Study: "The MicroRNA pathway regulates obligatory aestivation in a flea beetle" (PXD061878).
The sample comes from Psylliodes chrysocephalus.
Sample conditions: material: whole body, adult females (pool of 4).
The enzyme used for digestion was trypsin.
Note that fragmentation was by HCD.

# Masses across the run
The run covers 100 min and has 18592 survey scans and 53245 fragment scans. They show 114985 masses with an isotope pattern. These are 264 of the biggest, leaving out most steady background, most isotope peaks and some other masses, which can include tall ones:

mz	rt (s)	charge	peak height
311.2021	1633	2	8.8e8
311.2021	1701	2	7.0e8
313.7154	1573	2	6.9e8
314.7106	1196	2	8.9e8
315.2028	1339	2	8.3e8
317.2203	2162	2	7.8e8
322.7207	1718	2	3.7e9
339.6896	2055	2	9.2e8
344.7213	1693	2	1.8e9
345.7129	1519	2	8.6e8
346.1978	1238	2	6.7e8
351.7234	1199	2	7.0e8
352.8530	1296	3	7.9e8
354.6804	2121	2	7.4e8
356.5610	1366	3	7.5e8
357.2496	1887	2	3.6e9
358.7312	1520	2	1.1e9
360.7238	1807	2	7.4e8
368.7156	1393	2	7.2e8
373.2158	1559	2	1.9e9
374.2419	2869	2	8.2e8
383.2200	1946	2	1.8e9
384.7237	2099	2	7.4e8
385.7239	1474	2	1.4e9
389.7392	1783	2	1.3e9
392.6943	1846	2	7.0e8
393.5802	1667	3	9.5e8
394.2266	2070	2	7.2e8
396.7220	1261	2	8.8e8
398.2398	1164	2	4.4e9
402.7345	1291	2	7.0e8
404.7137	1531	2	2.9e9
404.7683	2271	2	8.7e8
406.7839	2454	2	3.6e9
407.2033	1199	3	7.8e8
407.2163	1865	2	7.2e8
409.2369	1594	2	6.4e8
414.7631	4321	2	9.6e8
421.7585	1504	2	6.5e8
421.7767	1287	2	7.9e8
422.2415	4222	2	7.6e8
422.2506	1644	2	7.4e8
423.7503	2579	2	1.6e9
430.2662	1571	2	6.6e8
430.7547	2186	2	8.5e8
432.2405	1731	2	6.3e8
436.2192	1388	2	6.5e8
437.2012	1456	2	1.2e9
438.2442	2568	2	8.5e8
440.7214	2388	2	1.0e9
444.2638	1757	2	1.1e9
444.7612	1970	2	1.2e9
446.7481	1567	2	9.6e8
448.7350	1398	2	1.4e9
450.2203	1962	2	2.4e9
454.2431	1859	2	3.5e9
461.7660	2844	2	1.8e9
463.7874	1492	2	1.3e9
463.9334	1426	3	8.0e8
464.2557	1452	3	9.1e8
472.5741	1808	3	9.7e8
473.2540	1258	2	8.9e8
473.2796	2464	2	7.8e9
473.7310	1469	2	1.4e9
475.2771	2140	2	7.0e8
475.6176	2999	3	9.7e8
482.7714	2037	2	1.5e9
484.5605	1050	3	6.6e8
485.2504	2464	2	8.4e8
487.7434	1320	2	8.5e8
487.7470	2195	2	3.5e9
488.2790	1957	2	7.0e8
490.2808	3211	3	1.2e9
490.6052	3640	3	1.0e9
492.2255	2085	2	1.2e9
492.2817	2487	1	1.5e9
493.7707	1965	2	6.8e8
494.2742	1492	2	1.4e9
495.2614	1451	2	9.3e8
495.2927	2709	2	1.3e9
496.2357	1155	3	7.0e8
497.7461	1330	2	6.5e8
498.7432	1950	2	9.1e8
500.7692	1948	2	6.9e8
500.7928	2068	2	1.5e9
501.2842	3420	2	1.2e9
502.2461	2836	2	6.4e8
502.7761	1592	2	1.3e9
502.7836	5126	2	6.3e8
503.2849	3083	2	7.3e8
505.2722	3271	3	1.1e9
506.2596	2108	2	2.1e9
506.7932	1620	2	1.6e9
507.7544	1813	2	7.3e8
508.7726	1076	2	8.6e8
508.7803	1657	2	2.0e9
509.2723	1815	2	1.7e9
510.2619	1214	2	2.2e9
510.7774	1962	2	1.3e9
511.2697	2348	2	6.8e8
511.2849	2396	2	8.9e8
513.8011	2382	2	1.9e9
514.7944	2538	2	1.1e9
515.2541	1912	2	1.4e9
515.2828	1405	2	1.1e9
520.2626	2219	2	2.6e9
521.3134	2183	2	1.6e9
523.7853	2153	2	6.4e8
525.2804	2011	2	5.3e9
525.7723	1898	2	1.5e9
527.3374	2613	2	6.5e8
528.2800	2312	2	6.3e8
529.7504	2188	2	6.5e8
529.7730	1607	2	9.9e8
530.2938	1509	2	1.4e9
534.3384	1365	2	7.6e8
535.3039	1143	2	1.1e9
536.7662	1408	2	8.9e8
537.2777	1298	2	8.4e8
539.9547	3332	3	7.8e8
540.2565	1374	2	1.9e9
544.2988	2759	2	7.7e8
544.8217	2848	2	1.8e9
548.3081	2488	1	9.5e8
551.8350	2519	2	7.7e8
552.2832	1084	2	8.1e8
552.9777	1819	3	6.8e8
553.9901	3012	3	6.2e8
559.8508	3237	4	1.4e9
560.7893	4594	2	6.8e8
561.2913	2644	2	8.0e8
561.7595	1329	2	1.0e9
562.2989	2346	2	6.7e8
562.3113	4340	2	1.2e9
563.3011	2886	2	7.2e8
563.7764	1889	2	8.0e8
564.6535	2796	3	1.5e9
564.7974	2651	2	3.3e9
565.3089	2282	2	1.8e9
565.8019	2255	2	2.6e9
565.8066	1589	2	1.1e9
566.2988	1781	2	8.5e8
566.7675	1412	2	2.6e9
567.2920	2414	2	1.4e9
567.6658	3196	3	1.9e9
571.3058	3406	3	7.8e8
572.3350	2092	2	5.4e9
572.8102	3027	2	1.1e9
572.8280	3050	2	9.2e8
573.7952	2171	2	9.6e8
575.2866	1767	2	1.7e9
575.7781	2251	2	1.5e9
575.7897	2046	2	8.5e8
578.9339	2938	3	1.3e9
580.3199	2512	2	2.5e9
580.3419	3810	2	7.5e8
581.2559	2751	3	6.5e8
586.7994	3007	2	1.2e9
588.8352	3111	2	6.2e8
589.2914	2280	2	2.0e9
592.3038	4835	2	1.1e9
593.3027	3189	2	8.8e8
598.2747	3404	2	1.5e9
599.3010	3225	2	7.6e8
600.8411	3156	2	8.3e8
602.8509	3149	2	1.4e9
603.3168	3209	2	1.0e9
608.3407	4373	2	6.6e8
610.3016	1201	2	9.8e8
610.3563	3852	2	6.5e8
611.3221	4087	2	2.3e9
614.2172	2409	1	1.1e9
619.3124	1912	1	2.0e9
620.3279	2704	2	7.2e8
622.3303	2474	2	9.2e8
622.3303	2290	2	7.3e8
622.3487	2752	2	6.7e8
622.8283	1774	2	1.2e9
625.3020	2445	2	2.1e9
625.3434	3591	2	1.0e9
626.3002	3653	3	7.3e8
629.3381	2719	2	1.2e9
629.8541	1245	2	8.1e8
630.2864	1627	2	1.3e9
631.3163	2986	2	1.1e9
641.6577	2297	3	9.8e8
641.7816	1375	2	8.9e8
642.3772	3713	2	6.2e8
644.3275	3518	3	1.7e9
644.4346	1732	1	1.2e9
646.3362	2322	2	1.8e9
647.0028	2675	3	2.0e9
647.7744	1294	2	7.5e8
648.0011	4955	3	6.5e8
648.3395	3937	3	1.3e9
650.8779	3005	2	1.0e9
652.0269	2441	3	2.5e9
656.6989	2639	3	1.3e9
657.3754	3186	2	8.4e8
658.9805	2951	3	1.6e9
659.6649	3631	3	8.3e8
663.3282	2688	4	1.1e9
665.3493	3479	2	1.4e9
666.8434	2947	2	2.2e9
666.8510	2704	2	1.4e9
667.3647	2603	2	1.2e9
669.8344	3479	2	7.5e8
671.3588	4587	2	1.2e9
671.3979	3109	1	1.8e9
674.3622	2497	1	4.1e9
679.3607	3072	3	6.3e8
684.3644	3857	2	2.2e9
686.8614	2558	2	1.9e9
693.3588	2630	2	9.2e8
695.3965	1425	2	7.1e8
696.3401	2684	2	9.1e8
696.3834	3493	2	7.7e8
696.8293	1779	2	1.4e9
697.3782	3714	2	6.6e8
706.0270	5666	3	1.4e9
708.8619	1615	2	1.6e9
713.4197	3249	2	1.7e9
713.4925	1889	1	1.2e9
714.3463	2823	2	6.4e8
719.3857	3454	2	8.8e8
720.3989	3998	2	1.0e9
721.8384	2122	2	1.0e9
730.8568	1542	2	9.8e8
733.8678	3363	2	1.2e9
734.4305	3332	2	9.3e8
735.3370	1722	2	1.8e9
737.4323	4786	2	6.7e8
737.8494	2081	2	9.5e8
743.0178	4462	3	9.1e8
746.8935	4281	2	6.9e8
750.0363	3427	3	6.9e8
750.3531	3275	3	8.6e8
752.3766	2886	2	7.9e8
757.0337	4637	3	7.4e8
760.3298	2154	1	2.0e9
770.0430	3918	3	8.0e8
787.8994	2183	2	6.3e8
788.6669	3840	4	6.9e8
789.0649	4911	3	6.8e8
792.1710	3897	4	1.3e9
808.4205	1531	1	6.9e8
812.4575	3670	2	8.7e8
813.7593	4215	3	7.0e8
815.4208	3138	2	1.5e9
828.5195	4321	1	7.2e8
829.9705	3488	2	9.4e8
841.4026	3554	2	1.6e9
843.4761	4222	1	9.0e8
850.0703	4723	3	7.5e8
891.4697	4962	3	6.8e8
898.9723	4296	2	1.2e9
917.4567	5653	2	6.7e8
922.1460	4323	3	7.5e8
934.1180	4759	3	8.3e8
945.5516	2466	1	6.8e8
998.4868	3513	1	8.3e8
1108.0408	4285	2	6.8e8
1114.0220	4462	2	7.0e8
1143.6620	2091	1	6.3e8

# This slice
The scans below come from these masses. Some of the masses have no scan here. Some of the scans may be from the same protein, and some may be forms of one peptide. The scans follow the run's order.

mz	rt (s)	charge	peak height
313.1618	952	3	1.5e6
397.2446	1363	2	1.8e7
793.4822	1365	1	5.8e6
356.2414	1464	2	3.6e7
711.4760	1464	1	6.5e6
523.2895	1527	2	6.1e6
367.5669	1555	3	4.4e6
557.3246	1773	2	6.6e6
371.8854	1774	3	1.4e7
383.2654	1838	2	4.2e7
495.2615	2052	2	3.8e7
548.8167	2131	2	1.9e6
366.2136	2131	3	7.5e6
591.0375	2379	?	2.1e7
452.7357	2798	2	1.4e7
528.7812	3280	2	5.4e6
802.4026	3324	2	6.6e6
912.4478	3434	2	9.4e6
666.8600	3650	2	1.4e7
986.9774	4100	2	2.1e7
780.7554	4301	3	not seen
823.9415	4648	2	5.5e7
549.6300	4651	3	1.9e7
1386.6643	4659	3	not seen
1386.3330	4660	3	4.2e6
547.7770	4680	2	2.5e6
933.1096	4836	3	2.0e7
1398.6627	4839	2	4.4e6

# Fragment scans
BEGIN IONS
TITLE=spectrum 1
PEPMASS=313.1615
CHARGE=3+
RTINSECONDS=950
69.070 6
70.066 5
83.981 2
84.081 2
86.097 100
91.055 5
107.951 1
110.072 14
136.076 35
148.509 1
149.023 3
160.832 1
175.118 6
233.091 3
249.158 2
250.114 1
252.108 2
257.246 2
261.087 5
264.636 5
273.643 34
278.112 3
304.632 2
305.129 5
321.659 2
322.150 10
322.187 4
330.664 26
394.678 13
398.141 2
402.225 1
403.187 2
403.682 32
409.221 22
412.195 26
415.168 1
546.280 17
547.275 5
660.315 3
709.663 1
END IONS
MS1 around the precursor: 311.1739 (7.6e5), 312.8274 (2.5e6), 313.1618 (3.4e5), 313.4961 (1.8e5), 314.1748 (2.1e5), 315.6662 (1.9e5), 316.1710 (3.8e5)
Best match: IYNHSFR isolated at M+1
Confidence: very high
Alternative assignments: none found
Source protein: Citrate synthase (PSYICH_LOCUS9593, A0A9P0GCZ5)
Fragment matches:
- 175.118: y(1)
- 322.187: y(2)
- 409.221: y(3)
- 546.280: y(4)
- 273.643: y(4)++
- 660.315: y(5)
- 330.664: y(5)++
- 412.195: y(6)++
- 264.636: b(4)++
- 321.659: y(5)-H2O++
- 322.150: y(5)-NH3++
- 403.187: y(6)-H2O++
- 403.682: y(6)-NH3++
- 249.158: a(2)
- 252.108: int(NH)
- 278.112: int(YN)
- 86.097: imm L/I
- 110.072: imm H
- 136.076: imm Y

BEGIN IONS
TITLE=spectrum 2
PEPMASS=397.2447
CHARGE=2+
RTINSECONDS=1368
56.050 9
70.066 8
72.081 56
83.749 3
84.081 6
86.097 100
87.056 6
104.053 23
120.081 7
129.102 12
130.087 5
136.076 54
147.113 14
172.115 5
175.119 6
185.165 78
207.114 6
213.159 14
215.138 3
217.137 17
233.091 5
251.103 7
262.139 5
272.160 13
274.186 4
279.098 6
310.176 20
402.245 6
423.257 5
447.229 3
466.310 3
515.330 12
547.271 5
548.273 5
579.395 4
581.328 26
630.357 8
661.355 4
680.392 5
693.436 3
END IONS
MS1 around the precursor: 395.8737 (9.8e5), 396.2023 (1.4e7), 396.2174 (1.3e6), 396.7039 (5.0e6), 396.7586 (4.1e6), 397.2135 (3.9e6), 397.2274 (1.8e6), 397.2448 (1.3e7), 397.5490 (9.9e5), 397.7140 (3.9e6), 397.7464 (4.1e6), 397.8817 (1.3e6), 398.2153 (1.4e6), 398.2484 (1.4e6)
Best match: LVSAIYK
Confidence: very high
Alternative assignments: none found
Source protein: Citrate synthase (PSYICH_LOCUS9593, A0A9P0GCZ5)
Fragment matches:
- 147.113: y(1)
- 310.176: y(2)
- 423.257: y(3)
- 581.328: y(5)
- 680.392: y(6)
- 213.159: b(2)
- 129.102: y(1)-H2O
- 130.087: y(1)-NH3
- 185.165: a(2)
- 272.160: int(SAI)
- 72.081: imm V
- 84.081: imm K-NH3
- 86.097: imm L/I
- 136.076: imm Y

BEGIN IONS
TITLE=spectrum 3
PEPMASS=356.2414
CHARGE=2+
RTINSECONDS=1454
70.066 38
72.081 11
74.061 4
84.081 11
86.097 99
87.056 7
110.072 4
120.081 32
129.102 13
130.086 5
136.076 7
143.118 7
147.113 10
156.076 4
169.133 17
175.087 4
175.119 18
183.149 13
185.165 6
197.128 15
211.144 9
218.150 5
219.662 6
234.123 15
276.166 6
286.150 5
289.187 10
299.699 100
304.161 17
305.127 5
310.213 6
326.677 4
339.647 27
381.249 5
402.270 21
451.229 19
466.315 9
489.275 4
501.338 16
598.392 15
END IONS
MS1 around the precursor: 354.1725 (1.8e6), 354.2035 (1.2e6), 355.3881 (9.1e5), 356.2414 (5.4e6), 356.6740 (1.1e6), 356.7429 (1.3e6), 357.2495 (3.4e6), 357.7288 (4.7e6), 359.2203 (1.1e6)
Best match: LPVIAAK
Confidence: very high
Alternative assignments: none found
Source protein: Citrate synthase (PSYICH_LOCUS9593, A0A9P0GCZ5)
Fragment matches:
- 147.113: y(1)
- 218.150: y(2)
- 289.187: y(3)
- 402.270: y(4)
- 501.338: y(5)
- 598.392: y(6)
- 299.699: y(6)++
- 211.144: b(2)
- 310.213: b(3)
- 129.102: y(1)-H2O
- 130.086: y(1)-NH3
- 183.149: a(2)
- 169.133: int(PV-CO)
- 197.128: int(PV)
- 381.249: int(PVIA)
- 70.066: imm P
- 72.081: imm V
- 84.081: imm K-NH3
- 86.097: imm L/I

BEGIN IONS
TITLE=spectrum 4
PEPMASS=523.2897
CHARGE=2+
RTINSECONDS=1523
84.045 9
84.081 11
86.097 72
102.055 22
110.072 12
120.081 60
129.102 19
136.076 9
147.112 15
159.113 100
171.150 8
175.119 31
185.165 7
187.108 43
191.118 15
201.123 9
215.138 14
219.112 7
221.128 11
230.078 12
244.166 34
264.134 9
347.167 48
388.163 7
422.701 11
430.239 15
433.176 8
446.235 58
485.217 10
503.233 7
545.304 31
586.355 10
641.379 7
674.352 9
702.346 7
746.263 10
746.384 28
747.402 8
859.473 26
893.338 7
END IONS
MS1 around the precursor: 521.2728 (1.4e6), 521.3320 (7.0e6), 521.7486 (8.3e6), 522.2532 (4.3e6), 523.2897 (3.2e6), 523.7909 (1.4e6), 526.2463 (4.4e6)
Best match: SVIC(cam)QTLPK
Confidence: very high
Alternative assignments: none found
Source protein: Uncharacterized protein (PSYICH_LOCUS2679, A0A9P0CFR0)
Fragment matches:
- 147.112: y(1)
- 244.166: y(2)
- 586.355: y(5)
- 746.384: y(6)
- 859.473: y(7)
- 430.239: y(7)++
- 187.108: b(2)
- 129.102: y(1)-H2O
- 159.113: a(2)
- 215.138: int(TL)
- 84.045: imm Q-NH3
- 84.081: imm K-NH3
- 86.097: imm L/I

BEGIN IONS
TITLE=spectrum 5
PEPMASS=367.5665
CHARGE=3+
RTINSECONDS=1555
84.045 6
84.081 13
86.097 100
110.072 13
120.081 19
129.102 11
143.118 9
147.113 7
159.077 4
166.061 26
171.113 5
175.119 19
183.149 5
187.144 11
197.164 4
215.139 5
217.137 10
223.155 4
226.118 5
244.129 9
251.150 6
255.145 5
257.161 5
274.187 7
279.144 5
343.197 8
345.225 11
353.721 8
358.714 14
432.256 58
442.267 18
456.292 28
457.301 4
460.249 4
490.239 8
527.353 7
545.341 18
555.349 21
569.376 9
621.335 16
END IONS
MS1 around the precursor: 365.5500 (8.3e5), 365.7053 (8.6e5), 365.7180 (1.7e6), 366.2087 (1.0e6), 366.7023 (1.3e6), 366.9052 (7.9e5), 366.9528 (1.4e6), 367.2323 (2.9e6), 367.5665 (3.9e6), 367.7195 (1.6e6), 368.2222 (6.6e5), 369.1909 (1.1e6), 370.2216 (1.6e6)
Best match: not identified

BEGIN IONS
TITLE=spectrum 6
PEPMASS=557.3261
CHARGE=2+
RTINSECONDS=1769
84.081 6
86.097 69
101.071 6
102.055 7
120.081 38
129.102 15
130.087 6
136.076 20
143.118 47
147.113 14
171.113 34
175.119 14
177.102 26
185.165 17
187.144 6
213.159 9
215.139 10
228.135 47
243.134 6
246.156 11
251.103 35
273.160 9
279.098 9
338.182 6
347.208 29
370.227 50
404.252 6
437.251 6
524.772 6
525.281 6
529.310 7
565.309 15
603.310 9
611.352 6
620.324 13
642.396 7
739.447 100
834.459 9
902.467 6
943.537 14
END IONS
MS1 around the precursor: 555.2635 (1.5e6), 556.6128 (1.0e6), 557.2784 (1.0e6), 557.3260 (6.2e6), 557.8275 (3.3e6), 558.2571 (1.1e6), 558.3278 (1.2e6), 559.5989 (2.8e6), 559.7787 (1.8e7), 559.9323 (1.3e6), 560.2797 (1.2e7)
Best match: GIGFPIERPK
Confidence: very high
Alternative assignments: none found
Source protein: Citrate synthase (PSYICH_LOCUS9593, A0A9P0GCZ5)
Fragment matches:
- 147.113: y(1)
- 529.310: y(4)
- 642.396: y(5)
- 739.447: y(6)
- 370.227: y(6)++
- 943.537: y(8)
- 171.113: b(2)
- 228.135: b(3)
- 129.102: y(1)-H2O
- 130.087: y(1)-NH3
- 143.118: a(2)
- 215.139: int(IE-CO)
- 243.134: int(IE)
- 84.081: imm K-NH3
- 86.097: imm L/I
- 102.055: imm E
- 120.081: imm F

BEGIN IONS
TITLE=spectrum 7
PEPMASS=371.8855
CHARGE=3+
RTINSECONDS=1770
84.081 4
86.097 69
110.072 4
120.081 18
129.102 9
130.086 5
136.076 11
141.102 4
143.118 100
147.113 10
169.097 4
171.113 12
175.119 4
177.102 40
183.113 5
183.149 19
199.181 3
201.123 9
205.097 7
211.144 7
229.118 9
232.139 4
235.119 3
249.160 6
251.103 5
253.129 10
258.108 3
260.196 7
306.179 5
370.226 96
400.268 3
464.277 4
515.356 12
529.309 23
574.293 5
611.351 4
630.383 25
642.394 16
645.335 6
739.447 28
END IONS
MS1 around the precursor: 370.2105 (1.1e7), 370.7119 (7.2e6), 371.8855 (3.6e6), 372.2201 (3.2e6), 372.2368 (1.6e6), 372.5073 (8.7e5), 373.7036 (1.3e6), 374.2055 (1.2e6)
Same neutral mass as scan 6, in a different charge state and at about the same time. Shared peaks include that scan's b(2), y(1), y(4), y(5), y(6) and y(6)++.
Best match: GIGFPIERPK
Confidence: very high
Alternative assignments: none found
Source protein: Citrate synthase (PSYICH_LOCUS9593, A0A9P0GCZ5)
Fragment matches:
- 147.113: y(1)
- 400.268: y(3)
- 529.309: y(4)
- 642.394: y(5)
- 739.447: y(6)
- 370.226: y(6)++
- 171.113: b(2)
- 129.102: y(1)-H2O
- 130.086: y(1)-NH3
- 143.118: a(2)
- 177.102: int(GF-CO)
- 183.149: int(PI-CO)
- 205.097: int(GF)
- 211.144: int(PI)
- 84.081: imm K-NH3
- 86.097: imm L/I
- 120.081: imm F

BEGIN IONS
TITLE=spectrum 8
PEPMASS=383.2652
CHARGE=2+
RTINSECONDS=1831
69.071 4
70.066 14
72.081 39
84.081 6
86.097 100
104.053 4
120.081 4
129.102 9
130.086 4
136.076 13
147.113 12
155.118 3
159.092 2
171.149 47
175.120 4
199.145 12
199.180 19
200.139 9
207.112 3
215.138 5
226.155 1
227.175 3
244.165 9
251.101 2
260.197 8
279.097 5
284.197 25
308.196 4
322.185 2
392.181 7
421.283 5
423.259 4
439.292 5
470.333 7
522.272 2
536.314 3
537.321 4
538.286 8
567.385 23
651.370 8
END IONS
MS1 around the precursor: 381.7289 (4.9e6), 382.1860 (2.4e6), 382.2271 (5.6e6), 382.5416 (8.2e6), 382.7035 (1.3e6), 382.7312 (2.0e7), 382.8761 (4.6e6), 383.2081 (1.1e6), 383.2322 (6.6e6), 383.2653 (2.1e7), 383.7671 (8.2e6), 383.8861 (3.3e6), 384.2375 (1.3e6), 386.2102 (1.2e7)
Best match: VVPPILK
Confidence: low
Alternative assignments: none found
Source protein: Citrate synthase (PSYICH_LOCUS9593, A0A9P0GCZ5), if the peptide is right
Fragment matches:
- 147.113: y(1)
- 260.197: y(2)
- 470.333: y(4)
- 567.385: y(5)
- 284.197: y(5)++
- 199.145: b(2)
- 129.102: y(1)-H2O
- 130.086: y(1)-NH3
- 171.149: a(2)
- 199.180: int(IL-CO)
- 227.175: int(IL)
- 308.196: int(PPI)
- 421.283: int(PPIL)
- 70.066: imm P
- 72.081: imm V
- 84.081: imm K-NH3
- 86.097: imm L/I

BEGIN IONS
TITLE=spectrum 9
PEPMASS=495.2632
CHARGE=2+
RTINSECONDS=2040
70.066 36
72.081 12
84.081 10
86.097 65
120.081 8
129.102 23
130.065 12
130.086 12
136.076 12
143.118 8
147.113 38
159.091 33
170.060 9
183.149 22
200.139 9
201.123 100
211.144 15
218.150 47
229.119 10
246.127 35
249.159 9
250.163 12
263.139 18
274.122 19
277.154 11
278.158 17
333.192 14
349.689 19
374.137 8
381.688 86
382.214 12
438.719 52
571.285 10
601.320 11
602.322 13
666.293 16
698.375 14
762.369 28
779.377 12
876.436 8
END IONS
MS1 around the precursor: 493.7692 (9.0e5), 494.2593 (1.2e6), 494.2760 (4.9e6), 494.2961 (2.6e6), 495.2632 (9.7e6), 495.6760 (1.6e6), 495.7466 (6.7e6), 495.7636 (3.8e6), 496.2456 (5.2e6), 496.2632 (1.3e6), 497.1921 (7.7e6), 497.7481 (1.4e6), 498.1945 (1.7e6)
Best match: LPLMEC(cam)VK
Confidence: moderate
Alternative assignments: none found
Fragment matches:
- 147.113: y(1)
- 666.293: y(5)
- 779.377: y(6)
- 876.436: y(7)
- 438.719: y(7)++
- 211.144: b(2)
- 129.102: y(1)-H2O
- 130.086: y(1)-NH3
- 183.149: a(2)
- 70.066: imm P
- 72.081: imm V
- 84.081: imm K-NH3
- 86.097: imm L/I

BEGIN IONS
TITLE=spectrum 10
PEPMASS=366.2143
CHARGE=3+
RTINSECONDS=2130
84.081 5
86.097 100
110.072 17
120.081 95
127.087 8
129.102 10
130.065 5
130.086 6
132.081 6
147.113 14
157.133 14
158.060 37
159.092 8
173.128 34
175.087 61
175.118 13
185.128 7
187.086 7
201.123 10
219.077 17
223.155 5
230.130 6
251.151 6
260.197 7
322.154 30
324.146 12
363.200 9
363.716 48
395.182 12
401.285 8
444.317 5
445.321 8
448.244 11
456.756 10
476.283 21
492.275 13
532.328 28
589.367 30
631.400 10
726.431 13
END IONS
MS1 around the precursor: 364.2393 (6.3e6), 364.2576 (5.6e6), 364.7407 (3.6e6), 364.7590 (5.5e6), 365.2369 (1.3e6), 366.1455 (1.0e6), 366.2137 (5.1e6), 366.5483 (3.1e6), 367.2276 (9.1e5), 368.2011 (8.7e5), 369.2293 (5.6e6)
Best match: LAWHLLTSR
Confidence: very high
Alternative assignments: none found
Source protein: TraB domain-containing protein (PSYICH_LOCUS5698, A0A9P0CMU8)
Fragment matches:
- 175.118: y(1)
- 363.200: y(3)
- 476.283: y(4)
- 589.367: y(5)
- 726.431: y(6)
- 363.716: y(6)++
- 456.756: y(7)++
- 492.275: y(8)++
- 185.128: b(2)
- 230.130: y(4)-NH3++
- 448.244: y(7)-NH3++
- 157.133: a(2)
- 223.155: int(HL-CO)
- 251.151: int(HL)
- 324.146: int(WH)
- 395.182: int(AWH)
- 86.097: imm L/I
- 110.072: imm H
- 159.092: imm W

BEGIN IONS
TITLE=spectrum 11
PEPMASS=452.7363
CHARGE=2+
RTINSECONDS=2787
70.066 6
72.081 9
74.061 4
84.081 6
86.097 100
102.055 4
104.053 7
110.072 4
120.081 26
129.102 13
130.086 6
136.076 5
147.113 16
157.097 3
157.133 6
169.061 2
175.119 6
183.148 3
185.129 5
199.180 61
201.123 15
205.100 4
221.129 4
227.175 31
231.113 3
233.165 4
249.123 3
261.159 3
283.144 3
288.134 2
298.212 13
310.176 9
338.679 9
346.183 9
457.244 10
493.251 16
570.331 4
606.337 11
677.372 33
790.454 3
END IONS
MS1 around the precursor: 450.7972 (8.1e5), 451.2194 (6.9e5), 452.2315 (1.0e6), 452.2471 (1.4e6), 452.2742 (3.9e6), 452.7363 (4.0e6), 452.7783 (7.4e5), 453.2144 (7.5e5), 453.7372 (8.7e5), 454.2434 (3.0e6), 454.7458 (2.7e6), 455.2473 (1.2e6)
Best match: DLPIMMGK
Confidence: high
Alternative assignments: none found
Source protein: Uncharacterized protein (PSYICH_LOCUS2679, A0A9P0CFR0)
Fragment matches:
- 147.113: y(1)
- 338.679: y(6)++
- 129.102: y(1)-H2O
- 130.086: y(1)-NH3
- 201.123: a(2)
- 70.066: imm P
- 84.081: imm K-NH3
- 86.097: imm L/I
- 104.053: imm M

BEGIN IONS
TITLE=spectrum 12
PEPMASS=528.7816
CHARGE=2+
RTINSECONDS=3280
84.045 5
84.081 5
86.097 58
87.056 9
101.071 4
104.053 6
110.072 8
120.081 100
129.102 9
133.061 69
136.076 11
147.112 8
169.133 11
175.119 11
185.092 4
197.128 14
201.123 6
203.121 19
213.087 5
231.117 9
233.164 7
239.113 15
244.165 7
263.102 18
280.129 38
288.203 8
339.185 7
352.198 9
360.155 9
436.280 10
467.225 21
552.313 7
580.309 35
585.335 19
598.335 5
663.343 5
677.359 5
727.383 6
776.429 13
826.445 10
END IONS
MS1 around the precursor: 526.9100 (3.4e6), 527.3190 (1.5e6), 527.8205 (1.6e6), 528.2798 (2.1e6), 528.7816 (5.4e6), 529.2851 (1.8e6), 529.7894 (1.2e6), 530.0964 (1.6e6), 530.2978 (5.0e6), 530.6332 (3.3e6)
Best match: MVVEYFLR
Confidence: very high
Alternative assignments: none found
Source protein: E3 ubiquitin-protein transferase MAEA (PSYICH_LOCUS15199, A0A9P0DDW5)
Fragment matches:
- 175.119: y(1)
- 288.203: y(2)
- 598.335: y(4)
- 727.383: y(5)
- 826.445: y(6)
- 231.117: b(2)
- 203.121: a(2)
- 84.045: imm E-H2O
- 86.097: imm L/I
- 104.053: imm M
- 120.081: imm F
- 136.076: imm Y

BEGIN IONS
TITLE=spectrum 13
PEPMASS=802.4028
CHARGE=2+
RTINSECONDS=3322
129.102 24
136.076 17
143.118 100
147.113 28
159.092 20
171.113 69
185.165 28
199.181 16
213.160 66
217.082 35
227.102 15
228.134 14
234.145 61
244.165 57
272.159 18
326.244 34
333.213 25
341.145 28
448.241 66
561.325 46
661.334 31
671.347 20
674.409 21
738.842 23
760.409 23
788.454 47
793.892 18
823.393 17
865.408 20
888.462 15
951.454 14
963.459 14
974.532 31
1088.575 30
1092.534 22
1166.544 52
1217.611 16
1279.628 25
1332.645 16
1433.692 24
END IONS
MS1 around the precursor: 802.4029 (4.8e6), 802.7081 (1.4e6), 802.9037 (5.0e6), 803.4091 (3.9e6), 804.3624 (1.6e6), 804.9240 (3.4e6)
Best match: AVTDENWNIIDVSK
Confidence: very high
Alternative assignments: none found
Source protein: GH18 domain-containing protein (PSYICH_LOCUS14918, A0A9P0D5I4)
Fragment matches:
- 147.113: y(1)
- 234.145: y(2)
- 333.213: y(3)
- 448.241: y(4)
- 561.325: y(5)
- 674.409: y(6)
- 788.454: y(7)
- 974.532: y(8)
- 1088.575: y(9)
- 1217.611: y(10)
- 1332.645: y(11)
- 1433.692: y(12)
- 171.113: b(2)
- 272.159: b(3)
- 129.102: y(1)-H2O
- 143.118: a(2)
- 244.165: a(3)
- 793.892: prec-NH3++
- 217.082: int(TD)
- 228.134: int(NI)
- 159.092: imm W

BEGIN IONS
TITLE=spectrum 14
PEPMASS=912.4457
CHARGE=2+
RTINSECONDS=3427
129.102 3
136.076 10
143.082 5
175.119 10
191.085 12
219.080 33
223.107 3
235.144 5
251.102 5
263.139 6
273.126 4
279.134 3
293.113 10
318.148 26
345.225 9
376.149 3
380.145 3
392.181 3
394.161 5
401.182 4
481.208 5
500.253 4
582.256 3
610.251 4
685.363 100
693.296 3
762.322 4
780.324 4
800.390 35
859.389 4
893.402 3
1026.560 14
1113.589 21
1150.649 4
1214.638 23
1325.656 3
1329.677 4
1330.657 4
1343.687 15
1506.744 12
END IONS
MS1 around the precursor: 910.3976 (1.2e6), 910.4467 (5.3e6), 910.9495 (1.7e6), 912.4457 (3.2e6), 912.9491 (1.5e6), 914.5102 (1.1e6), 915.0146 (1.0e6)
Best match: SMVYETSLLDPNEGIR
Confidence: very high
Alternative assignments: none found
Source protein: Citrate synthase (PSYICH_LOCUS9593, A0A9P0GCZ5)
Fragment matches:
- 175.119: y(1)
- 345.225: y(3)
- 685.363: y(6)
- 800.390: y(7)
- 1026.560: y(9)
- 1113.589: y(10)
- 1214.638: y(11)
- 1343.687: y(12)
- 1506.744: y(13)
- 219.080: b(2)
- 318.148: b(3)
- 481.208: b(4)
- 610.251: b(5)
- 693.296: b(6)-H2O
- 780.324: b(7)-H2O
- 893.402: b(8)-H2O
- 191.085: a(2)
- 582.256: a(5)
- 235.144: int(VY-CO)
- 263.139: int(VY)
- 293.113: int(YE)
- 376.149: int(YET-H2O)
- 392.181: int(VYE)
- 394.161: int(YET)
- 136.076: imm Y

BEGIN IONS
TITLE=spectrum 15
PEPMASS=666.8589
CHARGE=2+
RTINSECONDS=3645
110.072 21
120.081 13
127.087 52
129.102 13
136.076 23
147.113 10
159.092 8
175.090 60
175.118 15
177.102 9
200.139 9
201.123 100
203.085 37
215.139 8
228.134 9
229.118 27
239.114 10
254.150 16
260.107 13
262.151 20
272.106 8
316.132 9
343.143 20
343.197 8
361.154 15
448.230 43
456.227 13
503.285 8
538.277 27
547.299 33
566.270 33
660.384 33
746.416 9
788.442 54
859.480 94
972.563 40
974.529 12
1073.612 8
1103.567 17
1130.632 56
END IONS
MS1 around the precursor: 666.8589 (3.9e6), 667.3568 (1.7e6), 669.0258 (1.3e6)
Best match: AMGTLAQLVWSR
Confidence: very high
Alternative assignments: none found
Source protein: Citrate synthase (PSYICH_LOCUS9593, A0A9P0GCZ5)
Fragment matches:
- 175.118: y(1)
- 262.151: y(2)
- 448.230: y(3)
- 547.299: y(4)
- 660.384: y(5)
- 788.442: y(6)
- 859.480: y(7)
- 972.563: y(8)
- 1073.612: y(9)
- 1130.632: y(10)
- 203.085: b(2)
- 260.107: b(3)
- 361.154: b(4)
- 343.143: b(4)-H2O
- 456.227: b(5)-H2O
- 175.090: a(2)
- 215.139: int(TL)
- 343.197: int(GTLA)
- 159.092: imm W

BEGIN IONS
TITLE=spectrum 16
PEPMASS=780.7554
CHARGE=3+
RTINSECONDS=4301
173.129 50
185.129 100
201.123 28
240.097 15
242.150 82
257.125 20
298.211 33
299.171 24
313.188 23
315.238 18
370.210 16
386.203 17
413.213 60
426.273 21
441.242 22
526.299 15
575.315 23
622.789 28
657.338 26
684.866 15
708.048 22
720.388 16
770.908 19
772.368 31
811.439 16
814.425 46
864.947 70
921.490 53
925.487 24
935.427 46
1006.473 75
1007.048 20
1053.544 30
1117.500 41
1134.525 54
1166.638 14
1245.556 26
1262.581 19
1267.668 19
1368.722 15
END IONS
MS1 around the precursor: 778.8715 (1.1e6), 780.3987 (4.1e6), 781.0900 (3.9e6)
Best match: SLQGLLTSTATTLQNHVSELAR
Confidence: very high
Alternative assignments: none found
Source protein: Division abnormally delayed protein (PSYICH_LOCUS6012, A0A9P0CMA2)
Fragment matches:
- 575.315: y(5)
- 811.439: y(7)
- 925.487: y(8)
- 1053.544: y(9)
- 1166.638: y(10)
- 1267.668: y(11)
- 1368.722: y(12)
- 684.866: y(12)++
- 720.388: y(13)++
- 770.908: y(14)++
- 814.425: y(15)++
- 864.947: y(16)++
- 921.490: y(17)++
- 201.123: b(2)
- 386.203: b(4)
- 173.129: a(2)
- 299.171: int(LQG)

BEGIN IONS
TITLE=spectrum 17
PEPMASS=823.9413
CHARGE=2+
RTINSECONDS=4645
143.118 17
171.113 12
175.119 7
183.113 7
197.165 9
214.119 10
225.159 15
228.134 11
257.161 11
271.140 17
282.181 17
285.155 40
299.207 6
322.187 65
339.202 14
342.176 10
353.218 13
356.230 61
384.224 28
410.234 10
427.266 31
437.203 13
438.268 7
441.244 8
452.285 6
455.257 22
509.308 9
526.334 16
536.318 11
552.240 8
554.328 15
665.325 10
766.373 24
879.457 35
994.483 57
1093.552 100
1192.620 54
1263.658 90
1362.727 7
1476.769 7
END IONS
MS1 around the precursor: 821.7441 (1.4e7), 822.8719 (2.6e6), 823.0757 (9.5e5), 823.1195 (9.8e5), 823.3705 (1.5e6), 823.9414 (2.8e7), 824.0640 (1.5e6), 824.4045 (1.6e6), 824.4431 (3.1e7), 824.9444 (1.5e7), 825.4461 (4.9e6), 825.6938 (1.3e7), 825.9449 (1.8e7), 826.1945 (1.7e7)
Best match: GLGGVAVVDLTLDDFR
Confidence: very high
Alternative assignments: none found
Source protein: GH18 domain-containing protein (PSYICH_LOCUS14918, A0A9P0D5I4)
Fragment matches:
- 175.119: y(1)
- 322.187: y(2)
- 552.240: y(4)
- 665.325: y(5)
- 766.373: y(6)
- 879.457: y(7)
- 994.483: y(8)
- 1093.552: y(9)
- 1192.620: y(10)
- 1263.658: y(11)
- 1362.727: y(12)
- 1476.769: y(14)
- 171.113: b(2)
- 228.134: b(3)
- 285.155: b(4)
- 384.224: b(5)
- 455.257: b(6)
- 554.328: b(7)
- 536.318: b(7)-H2O
- 143.118: a(2)
- 257.161: a(4)
- 356.230: a(5)
- 427.266: a(6)
- 526.334: a(7)
- 214.119: int(GGV)

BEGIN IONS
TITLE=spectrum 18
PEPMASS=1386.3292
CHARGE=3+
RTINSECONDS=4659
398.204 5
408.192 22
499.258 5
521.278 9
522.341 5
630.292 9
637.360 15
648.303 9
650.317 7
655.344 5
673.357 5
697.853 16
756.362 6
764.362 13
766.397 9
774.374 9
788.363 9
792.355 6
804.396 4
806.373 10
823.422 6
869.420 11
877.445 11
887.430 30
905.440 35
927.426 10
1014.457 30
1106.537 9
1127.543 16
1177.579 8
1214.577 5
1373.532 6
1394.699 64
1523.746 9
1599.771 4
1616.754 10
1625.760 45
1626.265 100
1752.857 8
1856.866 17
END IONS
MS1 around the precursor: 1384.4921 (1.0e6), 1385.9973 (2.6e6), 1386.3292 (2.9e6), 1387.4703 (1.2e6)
Best match: MTSASGITGVPPLTIDEGPGEAGTYTQEPGLLSYNEIC(cam)TK isolated at M+2
Confidence: high
Alternative assignments: none found
Source protein: GH18 domain-containing protein (PSYICH_LOCUS14918, A0A9P0D5I4)
Fragment matches:
- 408.192: y(3)
- 521.278: y(4)
- 650.317: y(5)
- 764.362: y(6)
- 927.426: y(7)
- 1014.457: y(8)
- 1127.543: y(9)
- 1394.699: y(12)
- 697.853: y(12)++
- 1523.746: y(13)
- 1752.857: y(15)
- 1214.577: y(22)++
- 648.303: b(7)
- 806.373: b(9)
- 905.440: b(10)
- 630.292: b(7)-H2O
- 788.363: b(9)-H2O
- 887.430: b(10)-H2O
- 877.445: a(10)
- 637.360: int(PPLTID)

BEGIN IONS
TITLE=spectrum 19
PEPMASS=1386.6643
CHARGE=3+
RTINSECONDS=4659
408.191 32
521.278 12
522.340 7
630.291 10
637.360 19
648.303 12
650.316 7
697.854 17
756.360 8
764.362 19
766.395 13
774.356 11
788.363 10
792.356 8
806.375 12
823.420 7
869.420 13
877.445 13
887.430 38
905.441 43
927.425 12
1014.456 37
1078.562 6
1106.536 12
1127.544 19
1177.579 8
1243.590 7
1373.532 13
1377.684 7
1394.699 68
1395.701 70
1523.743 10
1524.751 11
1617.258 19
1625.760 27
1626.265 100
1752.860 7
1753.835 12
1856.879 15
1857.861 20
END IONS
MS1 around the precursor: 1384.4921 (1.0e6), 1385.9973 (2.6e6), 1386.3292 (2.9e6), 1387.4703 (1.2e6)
Best match: MTSASGITGVPPLTIDEGPGEAGTYTQ(deam)EPGLLSYNEIC(cam)TK isolated at M+2
Confidence: moderate
Alternative assignments: MTSASGITGVPPLTIDEGPGEAGTYTQEPGLLSYNEIC(cam)TK isolated at M+3 (very low)
Deamidation and a 13C precursor both add about 1 Da.
Source protein: GH18 domain-containing protein (PSYICH_LOCUS14918, A0A9P0D5I4)
Fragment matches, taking the likeliest candidate:
- 408.191: y(3)
- 521.278: y(4)
- 650.316: y(5)
- 764.362: y(6)
- 927.425: y(7)
- 1014.456: y(8)
- 1127.544: y(9)
- 1394.699: y(12)
- 697.854: y(12)++
- 1523.743: y(13)
- 1753.835: y(15)
- 1626.265: y(30)++
- 648.303: b(7)
- 806.375: b(9)
- 905.441: b(10)
- 1377.684: y(12)-NH3
- 1617.258: y(30)-H2O++
- 630.291: b(7)-H2O
- 788.363: b(9)-H2O
- 887.430: b(10)-H2O
- 877.445: a(10)
- 637.360: int(PPLTID)
- 1395.701: y(12) isotope
- 1524.751: y(13) isotope

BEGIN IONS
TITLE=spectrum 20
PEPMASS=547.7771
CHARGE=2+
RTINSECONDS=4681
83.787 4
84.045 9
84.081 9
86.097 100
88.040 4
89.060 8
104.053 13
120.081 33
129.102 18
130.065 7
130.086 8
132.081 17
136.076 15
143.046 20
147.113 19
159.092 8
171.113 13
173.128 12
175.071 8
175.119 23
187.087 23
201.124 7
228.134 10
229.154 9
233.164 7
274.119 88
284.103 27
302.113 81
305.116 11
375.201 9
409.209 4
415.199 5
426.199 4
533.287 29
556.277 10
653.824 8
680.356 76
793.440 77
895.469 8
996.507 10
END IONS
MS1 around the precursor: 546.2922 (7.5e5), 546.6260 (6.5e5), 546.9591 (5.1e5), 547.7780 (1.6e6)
Best match: DWLFNIMR
Confidence: very high
Alternative assignments: none found
Source protein: Follistatin-like domain-containing protein (PSYICH_LOCUS5823, A0A9P0CU86)
Fragment matches:
- 175.119: y(1)
- 533.287: y(4)
- 680.356: y(5)
- 793.440: y(6)
- 302.113: b(2)
- 415.199: b(3)
- 284.103: b(2)-H2O
- 88.040: a(1)
- 274.119: a(2)
- 228.134: int(NI)
- 375.201: int(LFN)
- 86.097: imm L/I
- 104.053: imm M
- 120.081: imm F
- 159.092: imm W

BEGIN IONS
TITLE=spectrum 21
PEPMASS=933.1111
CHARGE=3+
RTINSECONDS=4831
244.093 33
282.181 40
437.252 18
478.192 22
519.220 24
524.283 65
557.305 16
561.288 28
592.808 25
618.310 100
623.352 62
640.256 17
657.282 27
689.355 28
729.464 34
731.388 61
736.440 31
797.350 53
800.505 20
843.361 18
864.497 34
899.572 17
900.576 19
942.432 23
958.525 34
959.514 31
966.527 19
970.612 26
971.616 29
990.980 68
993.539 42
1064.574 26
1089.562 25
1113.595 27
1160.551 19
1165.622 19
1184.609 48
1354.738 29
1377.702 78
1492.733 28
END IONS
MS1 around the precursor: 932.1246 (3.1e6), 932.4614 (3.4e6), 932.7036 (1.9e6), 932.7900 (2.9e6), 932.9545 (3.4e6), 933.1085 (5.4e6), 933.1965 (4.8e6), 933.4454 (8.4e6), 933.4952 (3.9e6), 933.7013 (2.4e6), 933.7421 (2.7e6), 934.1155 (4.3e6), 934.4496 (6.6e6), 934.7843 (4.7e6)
Best match: NEQDGIWVSFQDPDTAEQIVSYVR isolated at M+1
Confidence: very high
Alternative assignments: none found
Source protein: GH18 domain-containing protein (PSYICH_LOCUS14918, A0A9P0D5I4)
Fragment matches:
- 437.252: y(3)
- 524.283: y(4)
- 623.352: y(5)
- 736.440: y(6)
- 864.497: y(7)
- 993.539: y(8)
- 1064.574: y(9)
- 1165.622: y(10)
- 1377.702: y(12)
- 689.355: y(12)++
- 1492.733: y(13)
- 244.093: b(2)
- 657.282: b(6)
- 843.361: b(7)
- 942.432: b(8)
- 640.256: b(6)-NH3
- 478.192: int(SFQD)

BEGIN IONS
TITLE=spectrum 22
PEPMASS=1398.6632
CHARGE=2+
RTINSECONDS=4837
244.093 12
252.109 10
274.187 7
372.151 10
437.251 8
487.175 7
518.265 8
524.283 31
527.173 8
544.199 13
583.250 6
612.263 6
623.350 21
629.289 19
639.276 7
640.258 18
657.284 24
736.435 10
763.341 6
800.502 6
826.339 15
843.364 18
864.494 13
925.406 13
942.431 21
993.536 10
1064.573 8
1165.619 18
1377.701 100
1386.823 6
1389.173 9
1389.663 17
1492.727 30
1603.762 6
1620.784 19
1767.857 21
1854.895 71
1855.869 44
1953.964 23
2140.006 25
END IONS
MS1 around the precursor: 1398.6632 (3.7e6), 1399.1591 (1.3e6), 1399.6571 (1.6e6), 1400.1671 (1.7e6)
Best match: NEQDGIWVSFQDPDTAEQIVSYVR
Confidence: very high
Alternative assignments: none found
Source protein: GH18 domain-containing protein (PSYICH_LOCUS14918, A0A9P0D5I4)
Fragment matches:
- 274.187: y(2)
- 437.251: y(3)
- 524.283: y(4)
- 623.350: y(5)
- 736.435: y(6)
- 864.494: y(7)
- 993.536: y(8)
- 1064.573: y(9)
- 1165.619: y(10)
- 1377.701: y(12)
- 1492.727: y(13)
- 1620.784: y(14)
- 1767.857: y(15)
- 1854.895: y(16)
- 1953.964: y(17)
- 244.093: b(2)
- 372.151: b(3)
- 487.175: b(4)
- 544.199: b(5)
- 657.284: b(6)
- 843.364: b(7)
- 942.431: b(8)
- 1603.762: y(14)-NH3
- 527.173: b(5)-NH3
- 639.276: b(6)-H2O
- 640.258: b(6)-NH3
- 826.339: b(7)-NH3
- 925.406: b(8)-NH3
- 629.289: a(6)
- 1389.663: prec-H2O++

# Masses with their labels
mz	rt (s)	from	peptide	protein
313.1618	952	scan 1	IYNHSFR isolated at M+1	Citrate synthase (A0A9P0GCZ5)
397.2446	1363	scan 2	LVSAIYK	Citrate synthase (A0A9P0GCZ5)
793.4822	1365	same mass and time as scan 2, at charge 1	LVSAIYK	Citrate synthase (A0A9P0GCZ5)
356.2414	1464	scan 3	LPVIAAK	Citrate synthase (A0A9P0GCZ5)
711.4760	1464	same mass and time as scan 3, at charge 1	LPVIAAK	Citrate synthase (A0A9P0GCZ5)
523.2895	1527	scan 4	SVIC(cam)QTLPK	Uncharacterized protein (A0A9P0CFR0)
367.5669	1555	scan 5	no label	-
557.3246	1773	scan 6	GIGFPIERPK	Citrate synthase (A0A9P0GCZ5)
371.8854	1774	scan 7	GIGFPIERPK	Citrate synthase (A0A9P0GCZ5)
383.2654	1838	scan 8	VVPPILK (only a guess)	Citrate synthase (A0A9P0GCZ5), if the peptide is right
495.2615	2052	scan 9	LPLMEC(cam)VK (uncertain)	-
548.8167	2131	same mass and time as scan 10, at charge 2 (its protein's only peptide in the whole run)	LAWHLLTSR	TraB domain-containing protein (A0A9P0CMU8) (rests on one peptide)
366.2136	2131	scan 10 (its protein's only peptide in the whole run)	LAWHLLTSR	TraB domain-containing protein (A0A9P0CMU8) (rests on one peptide)
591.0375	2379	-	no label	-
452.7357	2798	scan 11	DLPIMMGK	Uncharacterized protein (A0A9P0CFR0)
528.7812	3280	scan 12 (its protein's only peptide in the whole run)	MVVEYFLR	E3 ubiquitin-protein transferase MAEA (A0A9P0DDW5) (rests on one peptide)
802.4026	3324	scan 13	AVTDENWNIIDVSK	GH18 domain-containing protein (A0A9P0D5I4)
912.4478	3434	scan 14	SMVYETSLLDPNEGIR	Citrate synthase (A0A9P0GCZ5)
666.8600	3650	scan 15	AMGTLAQLVWSR	Citrate synthase (A0A9P0GCZ5)
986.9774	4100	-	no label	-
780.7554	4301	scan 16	SLQGLLTSTATTLQNHVSELAR	Division abnormally delayed protein (A0A9P0CMA2)
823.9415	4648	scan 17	GLGGVAVVDLTLDDFR	GH18 domain-containing protein (A0A9P0D5I4)
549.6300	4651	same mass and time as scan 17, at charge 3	GLGGVAVVDLTLDDFR	GH18 domain-containing protein (A0A9P0D5I4)
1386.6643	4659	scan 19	MTSASGITGVPPLTIDEGPGEAGTYTQ(deam)EPGLLSYNEIC(cam)TK isolated at M+2 (uncertain)	GH18 domain-containing protein (A0A9P0D5I4)
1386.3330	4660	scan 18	MTSASGITGVPPLTIDEGPGEAGTYTQEPGLLSYNEIC(cam)TK isolated at M+2	GH18 domain-containing protein (A0A9P0D5I4)
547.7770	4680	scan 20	DWLFNIMR	Follistatin-like domain-containing protein (A0A9P0CU86)
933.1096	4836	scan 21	NEQDGIWVSFQDPDTAEQIVSYVR isolated at M+1	GH18 domain-containing protein (A0A9P0D5I4)
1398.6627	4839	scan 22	NEQDGIWVSFQDPDTAEQIVSYVR	GH18 domain-containing protein (A0A9P0D5I4)

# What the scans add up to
- Scans 1, 2, 3, 6, 7, 14 and 15: 6 peptides of Citrate synthase (PSYICH_LOCUS9593, A0A9P0GCZ5). These scans cover residues 65-80, 197-210, 365-371 and 418-439 of its 674 residues. Scan 8 may belong here too.
- Scans 4 and 11: 2 peptides of Uncharacterized protein (PSYICH_LOCUS2679, A0A9P0CFR0). These scans cover residues 126-133 and 187-195 of its 238 residues.
- Scans 13, 17, 18, 19, 21 and 22: 4 peptides of GH18 domain-containing protein (PSYICH_LOCUS14918, A0A9P0D5I4). These scans cover residues 335-374, 399-412, 424-447 and 450-465 of its 484 residues.